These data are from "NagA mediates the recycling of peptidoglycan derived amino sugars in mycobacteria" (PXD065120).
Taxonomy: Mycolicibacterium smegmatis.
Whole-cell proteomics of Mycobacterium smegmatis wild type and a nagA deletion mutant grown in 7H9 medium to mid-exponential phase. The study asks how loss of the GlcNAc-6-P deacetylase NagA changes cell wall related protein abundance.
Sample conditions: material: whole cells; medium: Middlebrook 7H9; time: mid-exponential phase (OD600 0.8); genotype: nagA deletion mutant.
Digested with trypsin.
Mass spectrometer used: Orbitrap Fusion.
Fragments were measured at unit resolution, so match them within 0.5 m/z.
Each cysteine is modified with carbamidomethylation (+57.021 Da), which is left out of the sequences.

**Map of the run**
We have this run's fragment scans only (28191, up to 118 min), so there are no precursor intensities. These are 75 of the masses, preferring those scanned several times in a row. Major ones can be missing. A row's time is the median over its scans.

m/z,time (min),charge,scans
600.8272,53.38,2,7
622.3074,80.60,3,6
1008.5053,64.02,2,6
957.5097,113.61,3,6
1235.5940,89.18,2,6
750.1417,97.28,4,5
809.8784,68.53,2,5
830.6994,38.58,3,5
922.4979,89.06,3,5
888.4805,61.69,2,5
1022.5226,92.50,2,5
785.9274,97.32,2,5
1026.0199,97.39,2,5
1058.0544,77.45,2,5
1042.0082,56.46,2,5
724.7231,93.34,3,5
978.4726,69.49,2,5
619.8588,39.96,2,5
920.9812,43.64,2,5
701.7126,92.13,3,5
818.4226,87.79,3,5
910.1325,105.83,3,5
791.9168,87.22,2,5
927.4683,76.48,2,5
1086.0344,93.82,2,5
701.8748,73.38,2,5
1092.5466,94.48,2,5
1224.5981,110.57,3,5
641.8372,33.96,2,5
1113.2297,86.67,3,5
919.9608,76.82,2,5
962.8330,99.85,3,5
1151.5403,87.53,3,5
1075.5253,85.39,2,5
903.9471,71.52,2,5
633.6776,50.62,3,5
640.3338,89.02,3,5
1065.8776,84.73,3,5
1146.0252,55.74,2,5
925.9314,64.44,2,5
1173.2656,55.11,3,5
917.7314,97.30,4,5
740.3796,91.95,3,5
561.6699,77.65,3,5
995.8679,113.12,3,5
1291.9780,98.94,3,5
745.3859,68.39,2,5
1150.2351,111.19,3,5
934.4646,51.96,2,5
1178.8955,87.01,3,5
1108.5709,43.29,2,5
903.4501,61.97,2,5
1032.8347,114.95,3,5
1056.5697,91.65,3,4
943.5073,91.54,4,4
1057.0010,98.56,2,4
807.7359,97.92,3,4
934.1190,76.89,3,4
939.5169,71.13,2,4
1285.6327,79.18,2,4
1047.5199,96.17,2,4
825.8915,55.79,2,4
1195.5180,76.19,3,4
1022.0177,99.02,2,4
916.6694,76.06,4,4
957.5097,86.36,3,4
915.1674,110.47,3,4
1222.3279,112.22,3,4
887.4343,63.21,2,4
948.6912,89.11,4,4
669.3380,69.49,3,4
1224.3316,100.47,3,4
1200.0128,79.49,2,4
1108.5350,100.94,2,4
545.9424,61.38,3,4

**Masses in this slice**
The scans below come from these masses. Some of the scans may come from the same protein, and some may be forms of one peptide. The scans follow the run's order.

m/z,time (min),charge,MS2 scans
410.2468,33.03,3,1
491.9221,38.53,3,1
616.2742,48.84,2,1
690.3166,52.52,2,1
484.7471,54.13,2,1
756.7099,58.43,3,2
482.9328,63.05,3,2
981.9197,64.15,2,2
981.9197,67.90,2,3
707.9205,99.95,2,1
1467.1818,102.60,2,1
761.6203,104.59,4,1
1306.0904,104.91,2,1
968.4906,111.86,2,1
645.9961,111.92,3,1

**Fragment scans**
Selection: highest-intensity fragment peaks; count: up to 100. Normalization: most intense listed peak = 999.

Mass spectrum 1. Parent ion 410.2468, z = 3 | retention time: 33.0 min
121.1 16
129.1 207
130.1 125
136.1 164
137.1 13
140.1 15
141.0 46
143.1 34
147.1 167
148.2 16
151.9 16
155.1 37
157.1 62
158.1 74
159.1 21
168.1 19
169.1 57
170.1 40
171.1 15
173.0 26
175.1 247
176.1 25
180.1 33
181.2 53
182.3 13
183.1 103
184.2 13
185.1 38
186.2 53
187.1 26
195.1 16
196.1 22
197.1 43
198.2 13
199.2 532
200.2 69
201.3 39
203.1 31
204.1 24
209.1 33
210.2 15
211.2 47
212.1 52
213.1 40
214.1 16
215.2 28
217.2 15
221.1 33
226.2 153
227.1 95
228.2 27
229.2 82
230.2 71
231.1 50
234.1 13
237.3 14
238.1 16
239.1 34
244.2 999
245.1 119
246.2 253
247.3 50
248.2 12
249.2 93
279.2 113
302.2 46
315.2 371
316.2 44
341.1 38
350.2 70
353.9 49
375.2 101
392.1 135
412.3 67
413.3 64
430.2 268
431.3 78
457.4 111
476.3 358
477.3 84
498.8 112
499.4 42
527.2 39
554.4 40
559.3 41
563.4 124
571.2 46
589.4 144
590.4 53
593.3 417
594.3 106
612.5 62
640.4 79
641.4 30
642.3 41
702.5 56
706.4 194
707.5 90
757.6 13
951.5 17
Fragment matches: 476.3 = y4; 430.2 = b4; 246.2 = y2; 175.1 = y1; 589.4 = y5; 375.2 = y3; 477.3 = y4 iso1; 229.2 = y2-NH3; 640.4 = b6; 431.3 = b4 iso1; 158.1 = y1-NH3; 702.5 = y6; 590.4 = y5 iso1; 212.1 = b2-H2O; 641.4 = b6 iso1
Sequence: KTTVPLITEAR
Estimated confidence: near certain, 99%

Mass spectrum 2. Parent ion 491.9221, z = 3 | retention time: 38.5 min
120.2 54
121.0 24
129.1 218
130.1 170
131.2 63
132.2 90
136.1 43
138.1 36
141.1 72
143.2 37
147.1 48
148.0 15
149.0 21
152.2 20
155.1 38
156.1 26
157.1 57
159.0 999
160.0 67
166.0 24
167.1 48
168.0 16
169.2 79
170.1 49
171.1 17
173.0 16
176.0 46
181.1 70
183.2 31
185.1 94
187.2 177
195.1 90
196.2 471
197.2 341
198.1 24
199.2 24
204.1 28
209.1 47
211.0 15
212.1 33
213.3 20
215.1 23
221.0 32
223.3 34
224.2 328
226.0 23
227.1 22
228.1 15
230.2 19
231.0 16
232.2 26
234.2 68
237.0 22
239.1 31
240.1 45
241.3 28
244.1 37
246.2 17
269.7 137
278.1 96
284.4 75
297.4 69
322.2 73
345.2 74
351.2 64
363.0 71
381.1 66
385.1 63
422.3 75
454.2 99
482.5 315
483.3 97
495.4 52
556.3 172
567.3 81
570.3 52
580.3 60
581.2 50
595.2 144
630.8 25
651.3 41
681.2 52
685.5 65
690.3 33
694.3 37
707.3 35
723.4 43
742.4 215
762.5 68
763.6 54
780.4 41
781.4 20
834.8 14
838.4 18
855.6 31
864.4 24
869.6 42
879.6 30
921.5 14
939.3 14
Fragment matches: 482.5 = b4; 129.1 = y1-H2O; 556.3 = y10-H2O++; 595.2 = b5; 454.2 = a4 or y12+++; 483.3 = b4 iso1; 567.3 = a5; 422.3 = y3; 345.2 = b3; 580.3 = y5; 120.2 = immonium F; 147.1 = y1; 780.4 = y7; 651.3 = y6; 694.3 = b6; 879.6 = y8; 781.4 = y7 iso1
Sequence: LCAHLVEAGTFQK
Estimated confidence: near certain, 98%

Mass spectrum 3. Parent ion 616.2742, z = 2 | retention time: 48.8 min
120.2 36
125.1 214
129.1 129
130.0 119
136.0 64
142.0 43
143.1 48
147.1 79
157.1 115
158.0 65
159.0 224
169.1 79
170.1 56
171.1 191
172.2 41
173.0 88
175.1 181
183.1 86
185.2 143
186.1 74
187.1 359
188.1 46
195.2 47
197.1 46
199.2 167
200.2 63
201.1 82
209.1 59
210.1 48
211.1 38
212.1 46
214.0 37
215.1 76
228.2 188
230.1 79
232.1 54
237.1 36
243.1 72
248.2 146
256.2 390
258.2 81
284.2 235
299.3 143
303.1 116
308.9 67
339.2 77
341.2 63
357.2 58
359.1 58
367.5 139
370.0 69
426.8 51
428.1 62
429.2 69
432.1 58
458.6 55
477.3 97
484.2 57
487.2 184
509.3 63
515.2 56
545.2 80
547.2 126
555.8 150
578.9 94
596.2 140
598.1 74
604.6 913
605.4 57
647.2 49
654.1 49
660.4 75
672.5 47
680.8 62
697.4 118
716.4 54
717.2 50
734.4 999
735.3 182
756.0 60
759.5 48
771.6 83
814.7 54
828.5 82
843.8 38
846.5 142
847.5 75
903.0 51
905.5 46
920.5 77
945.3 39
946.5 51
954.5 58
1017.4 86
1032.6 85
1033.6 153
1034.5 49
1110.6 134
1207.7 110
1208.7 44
Fragment matches: 734.4 = y6; 187.1 = a2; 284.2 = a3; 159.0 = immonium W; 735.3 = y6 iso1; 248.2 = y2; 129.1 = y1-H2O; 477.3 = y4; 1017.4 = y8; 147.1 = y1; 230.1 = y2-H2O; 920.5 = y7; 215.1 = b2; 716.4 = y6-H2O; 197.1 = b2-H2O
Sequence: DVPWPCNDTK
Estimated confidence: near certain, 99%

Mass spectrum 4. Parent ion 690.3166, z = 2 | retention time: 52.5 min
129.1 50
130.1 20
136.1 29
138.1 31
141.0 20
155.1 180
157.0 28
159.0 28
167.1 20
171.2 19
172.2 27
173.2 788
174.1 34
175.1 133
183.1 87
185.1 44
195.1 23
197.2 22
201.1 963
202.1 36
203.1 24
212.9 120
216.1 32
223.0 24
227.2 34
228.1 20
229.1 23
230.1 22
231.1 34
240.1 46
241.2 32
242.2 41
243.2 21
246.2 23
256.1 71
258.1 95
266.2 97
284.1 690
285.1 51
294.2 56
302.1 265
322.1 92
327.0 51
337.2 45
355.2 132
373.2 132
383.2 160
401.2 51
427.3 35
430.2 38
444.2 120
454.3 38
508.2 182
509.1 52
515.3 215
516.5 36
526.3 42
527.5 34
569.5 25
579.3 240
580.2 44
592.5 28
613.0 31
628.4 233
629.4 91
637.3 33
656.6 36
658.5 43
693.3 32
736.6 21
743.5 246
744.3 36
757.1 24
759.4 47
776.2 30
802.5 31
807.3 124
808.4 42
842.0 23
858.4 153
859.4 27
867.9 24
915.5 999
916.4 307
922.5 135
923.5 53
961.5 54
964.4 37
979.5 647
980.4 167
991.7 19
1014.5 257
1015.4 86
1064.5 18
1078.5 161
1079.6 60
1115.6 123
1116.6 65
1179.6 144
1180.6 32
Fragment matches: 201.1 = b2; 173.2 = a2; 284.1 = b3-H2O; 979.5 = y8; 302.1 = b3; 579.3 = y4; 508.2 = y3; 980.4 = y8 iso1; 1078.5 = y9; 383.2 = b4-H2O; 1179.6 = y10; 922.5 = y7; 175.1 = y1; 373.2 = a4; 807.3 = y6; 322.1 = y2; 183.1 = b2-H2O; 1079.6 = y9 iso1; 961.5 = y8-H2O; 923.5 = y7 iso1; 509.1 = y3 iso1; 401.2 = b4; 580.2 = y4 iso1; 808.4 = y6 iso1; 430.2 = a5; 1180.6 = y10 iso1; 159.0 = immonium W
Sequence: AETVGDDIAWM[+15.9949]R
Estimated confidence: near certain, 99%

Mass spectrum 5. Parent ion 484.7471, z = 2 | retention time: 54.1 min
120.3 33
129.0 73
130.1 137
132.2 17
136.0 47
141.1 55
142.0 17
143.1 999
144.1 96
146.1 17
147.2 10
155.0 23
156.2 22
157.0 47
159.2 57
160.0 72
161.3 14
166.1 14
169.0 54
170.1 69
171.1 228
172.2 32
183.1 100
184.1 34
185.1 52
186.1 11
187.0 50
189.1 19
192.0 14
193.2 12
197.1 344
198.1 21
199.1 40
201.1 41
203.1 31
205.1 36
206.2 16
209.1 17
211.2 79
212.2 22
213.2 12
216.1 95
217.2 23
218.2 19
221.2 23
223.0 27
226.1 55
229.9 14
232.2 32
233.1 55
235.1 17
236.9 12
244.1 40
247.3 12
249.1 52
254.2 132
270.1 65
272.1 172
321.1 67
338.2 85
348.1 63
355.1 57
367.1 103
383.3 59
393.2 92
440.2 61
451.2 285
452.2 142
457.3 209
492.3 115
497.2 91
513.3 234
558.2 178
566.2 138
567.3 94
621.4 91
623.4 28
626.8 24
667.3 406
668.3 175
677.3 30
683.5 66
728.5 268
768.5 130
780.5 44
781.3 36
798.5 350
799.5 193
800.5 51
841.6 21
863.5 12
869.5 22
Fragment matches: 143.1 = a2; 667.3 = y5; 798.5 = y6; 451.2 = y3; 171.1 = b2; 799.5 = y6 iso1; 668.3 = y5 iso1; 566.2 = y4; 338.2 = y2; 136.0 = immonium Y
Sequence: GIMTDLYR
Estimated confidence: near certain, 99%

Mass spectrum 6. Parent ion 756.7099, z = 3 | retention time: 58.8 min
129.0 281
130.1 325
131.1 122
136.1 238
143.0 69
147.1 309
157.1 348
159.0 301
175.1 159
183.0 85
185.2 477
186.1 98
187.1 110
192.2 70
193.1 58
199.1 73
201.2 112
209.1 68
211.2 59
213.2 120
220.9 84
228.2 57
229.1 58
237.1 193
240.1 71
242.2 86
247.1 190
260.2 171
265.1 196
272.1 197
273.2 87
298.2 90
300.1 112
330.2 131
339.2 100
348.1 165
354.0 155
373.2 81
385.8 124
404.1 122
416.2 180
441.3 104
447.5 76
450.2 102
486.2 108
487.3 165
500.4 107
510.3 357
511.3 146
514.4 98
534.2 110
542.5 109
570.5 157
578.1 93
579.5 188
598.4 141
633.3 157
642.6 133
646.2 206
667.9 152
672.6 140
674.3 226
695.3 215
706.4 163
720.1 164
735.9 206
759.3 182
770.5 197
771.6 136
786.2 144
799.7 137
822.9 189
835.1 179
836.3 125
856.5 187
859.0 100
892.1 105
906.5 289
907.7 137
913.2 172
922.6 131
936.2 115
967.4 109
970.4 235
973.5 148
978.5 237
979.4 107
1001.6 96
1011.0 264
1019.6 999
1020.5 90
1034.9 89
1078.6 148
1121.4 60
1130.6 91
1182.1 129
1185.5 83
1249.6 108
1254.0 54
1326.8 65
Fragment matches: 185.2 = b2; 157.1 = a2; 130.1 = y1-NH3; 147.1 = y1; 159.0 = immonium W; 970.4 = y8; 272.1 = b3; 770.5 = y6; 260.2 = y2; 633.3 = y5; 786.2 = y13++; 385.8 = y6++; 187.1 = y3++; 542.5 = y9++; 500.4 = b10++; 892.1 = b16++; 242.2 = y2-H2O; 1185.5 = b11; 373.2 = y3; 1326.8 = y11
Sequence: IASAM[+15.9949]AHDEGWLAEHM[+15.9949]LILK
Estimated confidence: near certain, 99%

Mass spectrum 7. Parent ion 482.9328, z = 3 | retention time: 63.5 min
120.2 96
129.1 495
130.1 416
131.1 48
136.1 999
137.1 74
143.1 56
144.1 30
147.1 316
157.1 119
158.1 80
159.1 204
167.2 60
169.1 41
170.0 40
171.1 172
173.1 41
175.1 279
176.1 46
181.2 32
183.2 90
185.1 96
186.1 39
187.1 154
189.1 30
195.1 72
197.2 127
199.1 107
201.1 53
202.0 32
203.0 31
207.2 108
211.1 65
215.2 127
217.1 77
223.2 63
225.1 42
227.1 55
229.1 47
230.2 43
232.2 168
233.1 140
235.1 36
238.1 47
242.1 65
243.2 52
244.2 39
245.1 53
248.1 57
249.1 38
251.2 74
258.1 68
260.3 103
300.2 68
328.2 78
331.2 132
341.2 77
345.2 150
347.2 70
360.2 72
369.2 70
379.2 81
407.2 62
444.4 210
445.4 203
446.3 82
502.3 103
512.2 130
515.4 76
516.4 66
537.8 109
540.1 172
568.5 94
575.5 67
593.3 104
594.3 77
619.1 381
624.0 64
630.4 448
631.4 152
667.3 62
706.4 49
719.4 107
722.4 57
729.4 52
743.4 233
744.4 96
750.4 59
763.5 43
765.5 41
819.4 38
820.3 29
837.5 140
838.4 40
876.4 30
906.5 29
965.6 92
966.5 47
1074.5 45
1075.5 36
Fragment matches: 129.1 = y1-H2O; 619.1 = y11++; 147.1 = y1; 540.1 = y9++; 837.5 = y7; 331.2 = y3; 593.3 = y5; 260.3 = y2; 120.2 = immonium F; 568.5 = y10++; 965.6 = y8; 183.2 = a2; 369.2 = b4; 211.1 = b2; 667.3 = y12++; 722.4 = y6; 966.5 = y8 iso1; 838.4 = y7 iso1
Sequence: LPTGLKDEFDALK
Estimated confidence: near certain, 99%

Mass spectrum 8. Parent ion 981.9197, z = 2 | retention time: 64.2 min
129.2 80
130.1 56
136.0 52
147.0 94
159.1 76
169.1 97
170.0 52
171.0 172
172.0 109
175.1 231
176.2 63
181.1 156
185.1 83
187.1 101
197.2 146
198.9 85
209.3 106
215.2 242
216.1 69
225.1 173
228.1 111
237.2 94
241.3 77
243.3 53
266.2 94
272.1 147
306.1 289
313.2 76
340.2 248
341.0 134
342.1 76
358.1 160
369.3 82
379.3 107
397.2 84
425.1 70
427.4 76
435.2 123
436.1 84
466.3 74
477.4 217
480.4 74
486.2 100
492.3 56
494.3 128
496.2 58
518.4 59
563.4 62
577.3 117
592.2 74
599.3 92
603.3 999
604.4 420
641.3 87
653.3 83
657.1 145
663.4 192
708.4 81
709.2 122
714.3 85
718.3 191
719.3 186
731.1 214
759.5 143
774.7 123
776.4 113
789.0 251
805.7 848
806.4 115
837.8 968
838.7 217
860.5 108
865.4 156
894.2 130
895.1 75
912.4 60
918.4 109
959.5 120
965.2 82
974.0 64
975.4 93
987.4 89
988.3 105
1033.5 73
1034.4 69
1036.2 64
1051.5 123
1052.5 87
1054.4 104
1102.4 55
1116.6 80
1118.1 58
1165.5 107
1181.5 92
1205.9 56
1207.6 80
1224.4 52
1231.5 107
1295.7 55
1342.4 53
Fragment matches: 603.3 = y5; 604.4 = y5 iso1; 306.1 = y2; 340.2 = b3-H2O; 215.2 = a2; 175.1 = y1; 718.3 = y6; 225.1 = b2-H2O; 358.1 = b3; 865.4 = y7; 435.2 = y3; 1051.5 = y8; 1165.5 = y9; 486.2 = b5; 1052.5 = y8 iso1; 159.1 = immonium W; 1033.5 = y8-H2O; 912.4 = b9; 243.3 = b2; 1342.4 = b12-H2O
Sequence: EIDAGPTNNWM[+15.9949]DPAEMR
Estimated confidence: near certain, 99%

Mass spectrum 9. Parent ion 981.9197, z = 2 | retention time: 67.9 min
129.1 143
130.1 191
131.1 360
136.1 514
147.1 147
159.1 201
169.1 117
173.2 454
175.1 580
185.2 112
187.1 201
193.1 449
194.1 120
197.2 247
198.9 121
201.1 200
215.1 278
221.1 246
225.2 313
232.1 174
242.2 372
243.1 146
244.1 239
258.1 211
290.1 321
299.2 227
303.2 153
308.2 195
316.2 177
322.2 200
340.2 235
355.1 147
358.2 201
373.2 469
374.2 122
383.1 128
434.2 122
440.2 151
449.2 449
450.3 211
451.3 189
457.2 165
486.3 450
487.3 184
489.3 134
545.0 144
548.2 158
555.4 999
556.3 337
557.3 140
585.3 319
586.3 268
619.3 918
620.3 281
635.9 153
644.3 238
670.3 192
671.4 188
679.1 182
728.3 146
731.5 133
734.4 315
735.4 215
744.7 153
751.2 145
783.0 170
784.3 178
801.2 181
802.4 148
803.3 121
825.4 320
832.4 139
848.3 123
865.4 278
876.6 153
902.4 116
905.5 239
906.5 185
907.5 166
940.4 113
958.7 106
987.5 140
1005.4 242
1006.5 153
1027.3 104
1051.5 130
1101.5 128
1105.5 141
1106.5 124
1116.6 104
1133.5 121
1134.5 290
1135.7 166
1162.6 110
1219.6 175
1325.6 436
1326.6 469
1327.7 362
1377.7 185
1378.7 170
The same precursor as scan 8, but 4 min later. A modification may sit on another residue here, which would move the fragments between the two sites. The peaks in common include scan 8's b2, b3, b5, y1, y7 and y8.
Fragment matches: 555.4 = a6; 619.3 = y5; 175.1 = y1; 1326.6 = b12-H2O; 486.3 = b5; 1327.7 = b12-H2O iso1; 734.4 = y6; 225.2 = b2-H2O; 620.3 = y5 iso1; 215.1 = a2; 865.4 = y7; 340.2 = b3-H2O; 358.2 = b3; 159.1 = immonium W; 322.2 = y2; 487.3 = b5 iso1; 243.1 = b2; 1051.5 = y8; 848.3 = y7-NH3; 434.2 = y3-NH3
Sequence: EIDAGPTNNWMDPAEM[+15.9949]R
Estimated confidence: near certain, 99%

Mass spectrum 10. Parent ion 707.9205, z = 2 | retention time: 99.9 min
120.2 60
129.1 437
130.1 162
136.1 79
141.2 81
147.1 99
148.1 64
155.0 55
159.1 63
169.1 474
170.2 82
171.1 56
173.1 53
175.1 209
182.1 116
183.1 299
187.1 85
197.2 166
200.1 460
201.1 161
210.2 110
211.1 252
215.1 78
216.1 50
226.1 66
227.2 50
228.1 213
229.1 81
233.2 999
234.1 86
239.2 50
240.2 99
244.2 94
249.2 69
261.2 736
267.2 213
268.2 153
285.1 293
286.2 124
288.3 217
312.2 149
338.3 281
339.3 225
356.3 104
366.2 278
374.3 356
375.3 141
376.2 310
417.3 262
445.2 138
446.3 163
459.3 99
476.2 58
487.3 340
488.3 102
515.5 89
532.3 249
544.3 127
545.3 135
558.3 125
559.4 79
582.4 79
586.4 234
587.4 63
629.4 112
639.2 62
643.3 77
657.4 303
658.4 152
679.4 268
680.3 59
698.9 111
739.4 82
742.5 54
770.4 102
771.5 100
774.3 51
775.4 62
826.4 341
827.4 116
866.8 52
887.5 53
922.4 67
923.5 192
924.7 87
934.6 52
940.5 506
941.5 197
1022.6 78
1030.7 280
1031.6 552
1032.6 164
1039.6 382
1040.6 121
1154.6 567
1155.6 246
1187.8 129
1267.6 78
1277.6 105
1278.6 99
Fragment matches: 233.2 = a2; 261.2 = y2 or b2; 1154.6 = y10 or b10; 129.1 = y1-H2O; 374.3 = b3; 487.3 = y4 or b4; 698.9 = precursor-H2O++; 356.3 = b3-H2O; 459.3 = a4; 147.1 = y1; 244.2 = y2-NH3
Sequence: M[+15.9949]LILKLISPENK
Estimated confidence: very likely, 95%

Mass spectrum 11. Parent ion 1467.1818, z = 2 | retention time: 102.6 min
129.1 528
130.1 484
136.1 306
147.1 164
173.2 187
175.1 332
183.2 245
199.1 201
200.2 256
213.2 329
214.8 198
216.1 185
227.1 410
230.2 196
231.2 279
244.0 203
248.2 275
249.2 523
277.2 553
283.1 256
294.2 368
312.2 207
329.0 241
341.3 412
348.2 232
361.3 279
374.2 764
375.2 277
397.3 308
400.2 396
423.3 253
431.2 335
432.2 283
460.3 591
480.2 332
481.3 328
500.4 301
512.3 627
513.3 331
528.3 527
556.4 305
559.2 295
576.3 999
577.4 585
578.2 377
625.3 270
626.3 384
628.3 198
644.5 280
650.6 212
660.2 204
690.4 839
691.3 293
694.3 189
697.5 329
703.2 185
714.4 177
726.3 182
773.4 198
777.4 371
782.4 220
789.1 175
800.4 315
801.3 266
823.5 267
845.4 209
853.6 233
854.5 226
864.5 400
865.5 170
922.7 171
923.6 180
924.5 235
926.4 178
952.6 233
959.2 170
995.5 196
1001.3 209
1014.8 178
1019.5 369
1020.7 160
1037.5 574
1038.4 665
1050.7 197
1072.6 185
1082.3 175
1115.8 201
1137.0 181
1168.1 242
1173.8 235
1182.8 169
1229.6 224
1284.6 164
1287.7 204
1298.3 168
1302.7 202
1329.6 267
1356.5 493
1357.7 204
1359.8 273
Fragment matches: 576.3 = y5; 690.4 = y6; 277.2 = b2; 129.1 = y1-H2O; 249.2 = a2; 864.5 = y8; 777.4 = y7; 294.2 = y2; 431.2 = b4-H2O; 136.1 = immonium Y; 691.3 = y6 iso1; 348.2 = b3; 1287.7 = b11; 660.2 = b6; 865.5 = y8 iso1; 147.1 = y1
Sequence: LYATNPEFGFFGVAPGTNWSSNPNAM[+15.9949]K
Estimated confidence: very likely, 90%

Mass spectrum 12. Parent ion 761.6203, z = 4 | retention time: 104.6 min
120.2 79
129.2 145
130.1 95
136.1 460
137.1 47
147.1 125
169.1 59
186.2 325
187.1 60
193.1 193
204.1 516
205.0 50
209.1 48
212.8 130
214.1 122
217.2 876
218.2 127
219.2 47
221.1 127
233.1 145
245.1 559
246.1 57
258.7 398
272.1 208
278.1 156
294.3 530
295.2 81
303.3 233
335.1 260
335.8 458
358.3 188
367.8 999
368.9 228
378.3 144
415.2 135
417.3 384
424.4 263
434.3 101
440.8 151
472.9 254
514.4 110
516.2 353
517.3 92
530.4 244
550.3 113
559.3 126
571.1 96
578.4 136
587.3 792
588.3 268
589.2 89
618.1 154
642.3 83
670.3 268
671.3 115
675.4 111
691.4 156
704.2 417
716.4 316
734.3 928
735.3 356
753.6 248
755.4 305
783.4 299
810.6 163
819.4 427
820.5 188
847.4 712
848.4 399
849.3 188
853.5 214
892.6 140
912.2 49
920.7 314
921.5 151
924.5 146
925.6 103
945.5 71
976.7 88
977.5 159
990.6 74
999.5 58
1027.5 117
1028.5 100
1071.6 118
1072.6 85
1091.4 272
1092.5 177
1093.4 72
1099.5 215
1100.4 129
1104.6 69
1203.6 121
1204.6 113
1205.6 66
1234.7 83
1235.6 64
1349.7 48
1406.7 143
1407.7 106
Fragment matches: 367.8 = b6++; 734.3 = b6; 587.3 = b5; 847.4 = b7; 294.3 = b5++; 204.1 = y2; 136.1 = immonium Y; 819.4 = b14++; 848.4 = b7 iso1; 258.7 = b4++; 417.3 = y4; 735.3 = b6 iso1; 516.2 = b4; 186.2 = y2-H2O; 716.4 = y6; 920.7 = y16++; 1091.4 = b9; 588.3 = b5 iso1; 424.4 = b7++; 472.9 = b8++; 753.6 = y13++; 530.4 = y5; 303.3 = y3; 853.5 = y7; 272.1 = b2; 1092.5 = b9 iso1; 810.6 = y14++ or b14-H2O++; 924.5 = y8; 129.2 = a1; 1406.7 = y12; 559.3 = a5; 147.1 = y1; 1071.6 = y9; 675.4 = y11++; 925.6 = y8 iso1; 517.3 = b4 iso1; 1072.6 = y9 iso1; 1234.7 = y10; 120.2 = immonium F; 1235.6 = y10 iso1; 209.1 = y4++; 1349.7 = y11
Sequence: RDPM[+15.9949]AM[+15.9949]LPFLGYNVGDYFAHWINVGK
Estimated confidence: near certain, 99%

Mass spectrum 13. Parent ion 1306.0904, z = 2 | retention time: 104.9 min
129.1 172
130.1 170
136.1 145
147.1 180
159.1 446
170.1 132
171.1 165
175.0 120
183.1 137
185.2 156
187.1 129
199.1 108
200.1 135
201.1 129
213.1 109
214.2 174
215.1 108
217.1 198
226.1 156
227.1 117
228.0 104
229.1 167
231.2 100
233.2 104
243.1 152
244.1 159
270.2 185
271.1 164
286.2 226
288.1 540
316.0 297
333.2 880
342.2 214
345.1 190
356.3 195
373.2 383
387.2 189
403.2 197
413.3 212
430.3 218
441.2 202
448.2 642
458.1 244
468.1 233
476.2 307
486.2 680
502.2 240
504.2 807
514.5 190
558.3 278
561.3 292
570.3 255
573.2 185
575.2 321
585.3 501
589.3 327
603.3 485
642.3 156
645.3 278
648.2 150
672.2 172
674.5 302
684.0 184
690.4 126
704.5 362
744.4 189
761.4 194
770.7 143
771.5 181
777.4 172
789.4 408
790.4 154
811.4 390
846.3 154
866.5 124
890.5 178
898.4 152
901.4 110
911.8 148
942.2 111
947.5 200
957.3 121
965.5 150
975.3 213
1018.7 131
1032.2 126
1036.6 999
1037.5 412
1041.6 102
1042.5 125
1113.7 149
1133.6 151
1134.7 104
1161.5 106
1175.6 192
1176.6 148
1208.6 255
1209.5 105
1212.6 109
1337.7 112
Fragment matches: 1036.6 = y8; 333.2 = y2; 504.2 = b5; 486.2 = b5-H2O; 448.2 = y3; 585.3 = b6-H2O; 603.3 = b6; 159.1 = immonium W; 1037.5 = y8 iso1; 789.4 = b7; 811.4 = y6; 575.2 = a6; 476.2 = a5; 674.5 = y5; 561.3 = y4; 1208.6 = y10; 430.3 = y3-H2O; 975.3 = b8; 217.1 = b2; 761.4 = a7; 147.1 = y1; 129.1 = y1-H2O; 790.4 = b7 iso1; 1133.6 = y9-H2O; 957.3 = b8-H2O; 1337.7 = y11; 199.1 = b2-H2O; 1161.5 = b10; 1209.5 = y10 iso1; 1134.7 = y9-H2O iso1
Sequence: TDDGDVWWEGLEGDPQHLIDWK
Estimated confidence: near certain, 99%

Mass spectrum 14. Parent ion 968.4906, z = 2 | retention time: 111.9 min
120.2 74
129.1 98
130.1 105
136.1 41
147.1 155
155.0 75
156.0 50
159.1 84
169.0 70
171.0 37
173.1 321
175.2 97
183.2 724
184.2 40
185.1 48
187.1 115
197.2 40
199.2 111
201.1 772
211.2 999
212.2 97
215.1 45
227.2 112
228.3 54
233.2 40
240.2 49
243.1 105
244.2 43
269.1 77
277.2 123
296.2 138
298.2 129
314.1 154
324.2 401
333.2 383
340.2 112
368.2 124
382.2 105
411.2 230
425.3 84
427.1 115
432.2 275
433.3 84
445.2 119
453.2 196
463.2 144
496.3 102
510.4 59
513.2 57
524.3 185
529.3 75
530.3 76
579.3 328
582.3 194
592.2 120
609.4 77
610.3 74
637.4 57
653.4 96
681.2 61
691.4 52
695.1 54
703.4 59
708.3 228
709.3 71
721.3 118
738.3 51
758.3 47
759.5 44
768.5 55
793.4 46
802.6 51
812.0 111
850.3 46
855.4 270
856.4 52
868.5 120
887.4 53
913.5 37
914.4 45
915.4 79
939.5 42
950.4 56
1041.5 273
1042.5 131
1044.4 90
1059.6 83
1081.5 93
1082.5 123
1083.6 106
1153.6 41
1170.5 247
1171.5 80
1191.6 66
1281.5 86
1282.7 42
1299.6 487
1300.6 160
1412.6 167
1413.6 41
Fragment matches: 201.1 = b2; 183.2 = b2-H2O; 1299.6 = y10; 333.2 = y3; 579.3 = y5; 173.1 = a2; 432.2 = y4; 1041.5 = y8; 855.4 = y7; 1170.5 = y9; 411.2 = b4; 708.3 = y6; 524.3 = b5; 1412.6 = y11; 1300.6 = y10 iso1; 147.1 = y1; 314.1 = b3; 296.2 = b3-H2O; 1042.5 = y8 iso1; 868.5 = y14++; 812.0 = y13++; 130.1 = y1-NH3; 496.3 = a5; 129.1 = y1-H2O; 1081.5 = b9; 159.1 = immonium W; 433.3 = y4 iso1; 1171.5 = y9 iso1; 609.4 = a6; 120.2 = immonium F; 709.3 = y6 iso1; 637.4 = b6; 856.4 = y7 iso1; 691.4 = y6-NH3; 1153.6 = y9-NH3; 1413.6 = y11 iso1
Sequence: AELPLIEEWFEFVGEK
Estimated confidence: near certain, 99%

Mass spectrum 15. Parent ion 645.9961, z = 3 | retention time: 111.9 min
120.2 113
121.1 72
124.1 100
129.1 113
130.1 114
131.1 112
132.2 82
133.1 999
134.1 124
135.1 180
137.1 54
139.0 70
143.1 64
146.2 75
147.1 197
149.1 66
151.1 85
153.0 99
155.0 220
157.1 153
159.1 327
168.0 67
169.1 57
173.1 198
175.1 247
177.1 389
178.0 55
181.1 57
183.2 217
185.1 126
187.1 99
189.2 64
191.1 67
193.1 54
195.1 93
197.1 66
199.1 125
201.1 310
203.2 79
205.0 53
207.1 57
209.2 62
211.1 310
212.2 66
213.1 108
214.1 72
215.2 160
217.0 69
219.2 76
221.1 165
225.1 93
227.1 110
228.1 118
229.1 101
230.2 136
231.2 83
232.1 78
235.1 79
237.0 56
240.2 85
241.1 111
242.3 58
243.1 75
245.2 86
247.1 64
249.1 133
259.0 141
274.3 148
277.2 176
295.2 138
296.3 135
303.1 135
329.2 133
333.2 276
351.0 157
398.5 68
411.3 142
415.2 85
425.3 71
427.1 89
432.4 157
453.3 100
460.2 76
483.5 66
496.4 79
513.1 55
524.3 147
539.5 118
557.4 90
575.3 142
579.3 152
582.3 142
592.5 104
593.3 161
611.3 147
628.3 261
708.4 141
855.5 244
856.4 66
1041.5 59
Same neutral mass as scan 14, at another charge and at about the same time. The peaks in common include scan 14's b4, b5, y1, y3, y5, y6, y7 and y8.
Fragment matches: 159.1 = immonium W; 201.1 = b2; 333.2 = y3; 855.5 = y7; 173.1 = a2; 147.1 = y1; 579.3 = y5; 524.3 = b5; 411.3 = b4; 708.4 = y6; 130.1 = y1-NH3; 129.1 = y1-H2O; 120.2 = immonium F; 415.2 = y4-NH3; 856.4 = y7 iso1; 1041.5 = y8
Sequence: AELPLIEEWFEFVGEK
Estimated confidence: near certain, 99%

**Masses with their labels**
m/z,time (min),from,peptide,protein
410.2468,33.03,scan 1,KTTVPLITEAR,pckG
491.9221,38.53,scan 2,LCAHLVEAGTFQK,pckG
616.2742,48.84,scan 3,DVPWPCNDTK,pckG
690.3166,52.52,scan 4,AETVGDDIAWM[+15.9949]R,pckG
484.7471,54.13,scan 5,GIMTDLYR,pckG
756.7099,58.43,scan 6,IASAM[+15.9949]AHDEGWLAEHM[+15.9949]LILK,pckG
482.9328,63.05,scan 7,LPTGLKDEFDALK,pckG
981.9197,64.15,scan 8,EIDAGPTNNWM[+15.9949]DPAEMR,pckG
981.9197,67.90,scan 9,EIDAGPTNNWMDPAEM[+15.9949]R,pckG
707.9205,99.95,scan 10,M[+15.9949]LILKLISPENK,pckG
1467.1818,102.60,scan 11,LYATNPEFGFFGVAPGTNWSSNPNAM[+15.9949]K,pckG
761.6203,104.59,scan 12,RDPM[+15.9949]AM[+15.9949]LPFLGYNVGDYFAHWINVGK,pckG
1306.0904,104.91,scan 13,TDDGDVWWEGLEGDPQHLIDWK,pckG
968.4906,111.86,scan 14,AELPLIEEWFEFVGEK,pckG
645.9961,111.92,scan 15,AELPLIEEWFEFVGEK,pckG

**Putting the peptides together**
- Scans 1, 2, 3, 4, 5, 6, 7, 8, 9, 10, 11, 12, 13, 14 and 15: 13 peptides of Phosphoenolpyruvate carboxykinase [GTP] (pckG, A0QP32). These scans cover residues 48-60, 93-117, 193-202, 235-261, 290-301, 308-334, 349-370, 421-431, 460-485 and 573-601 of its 608 residues.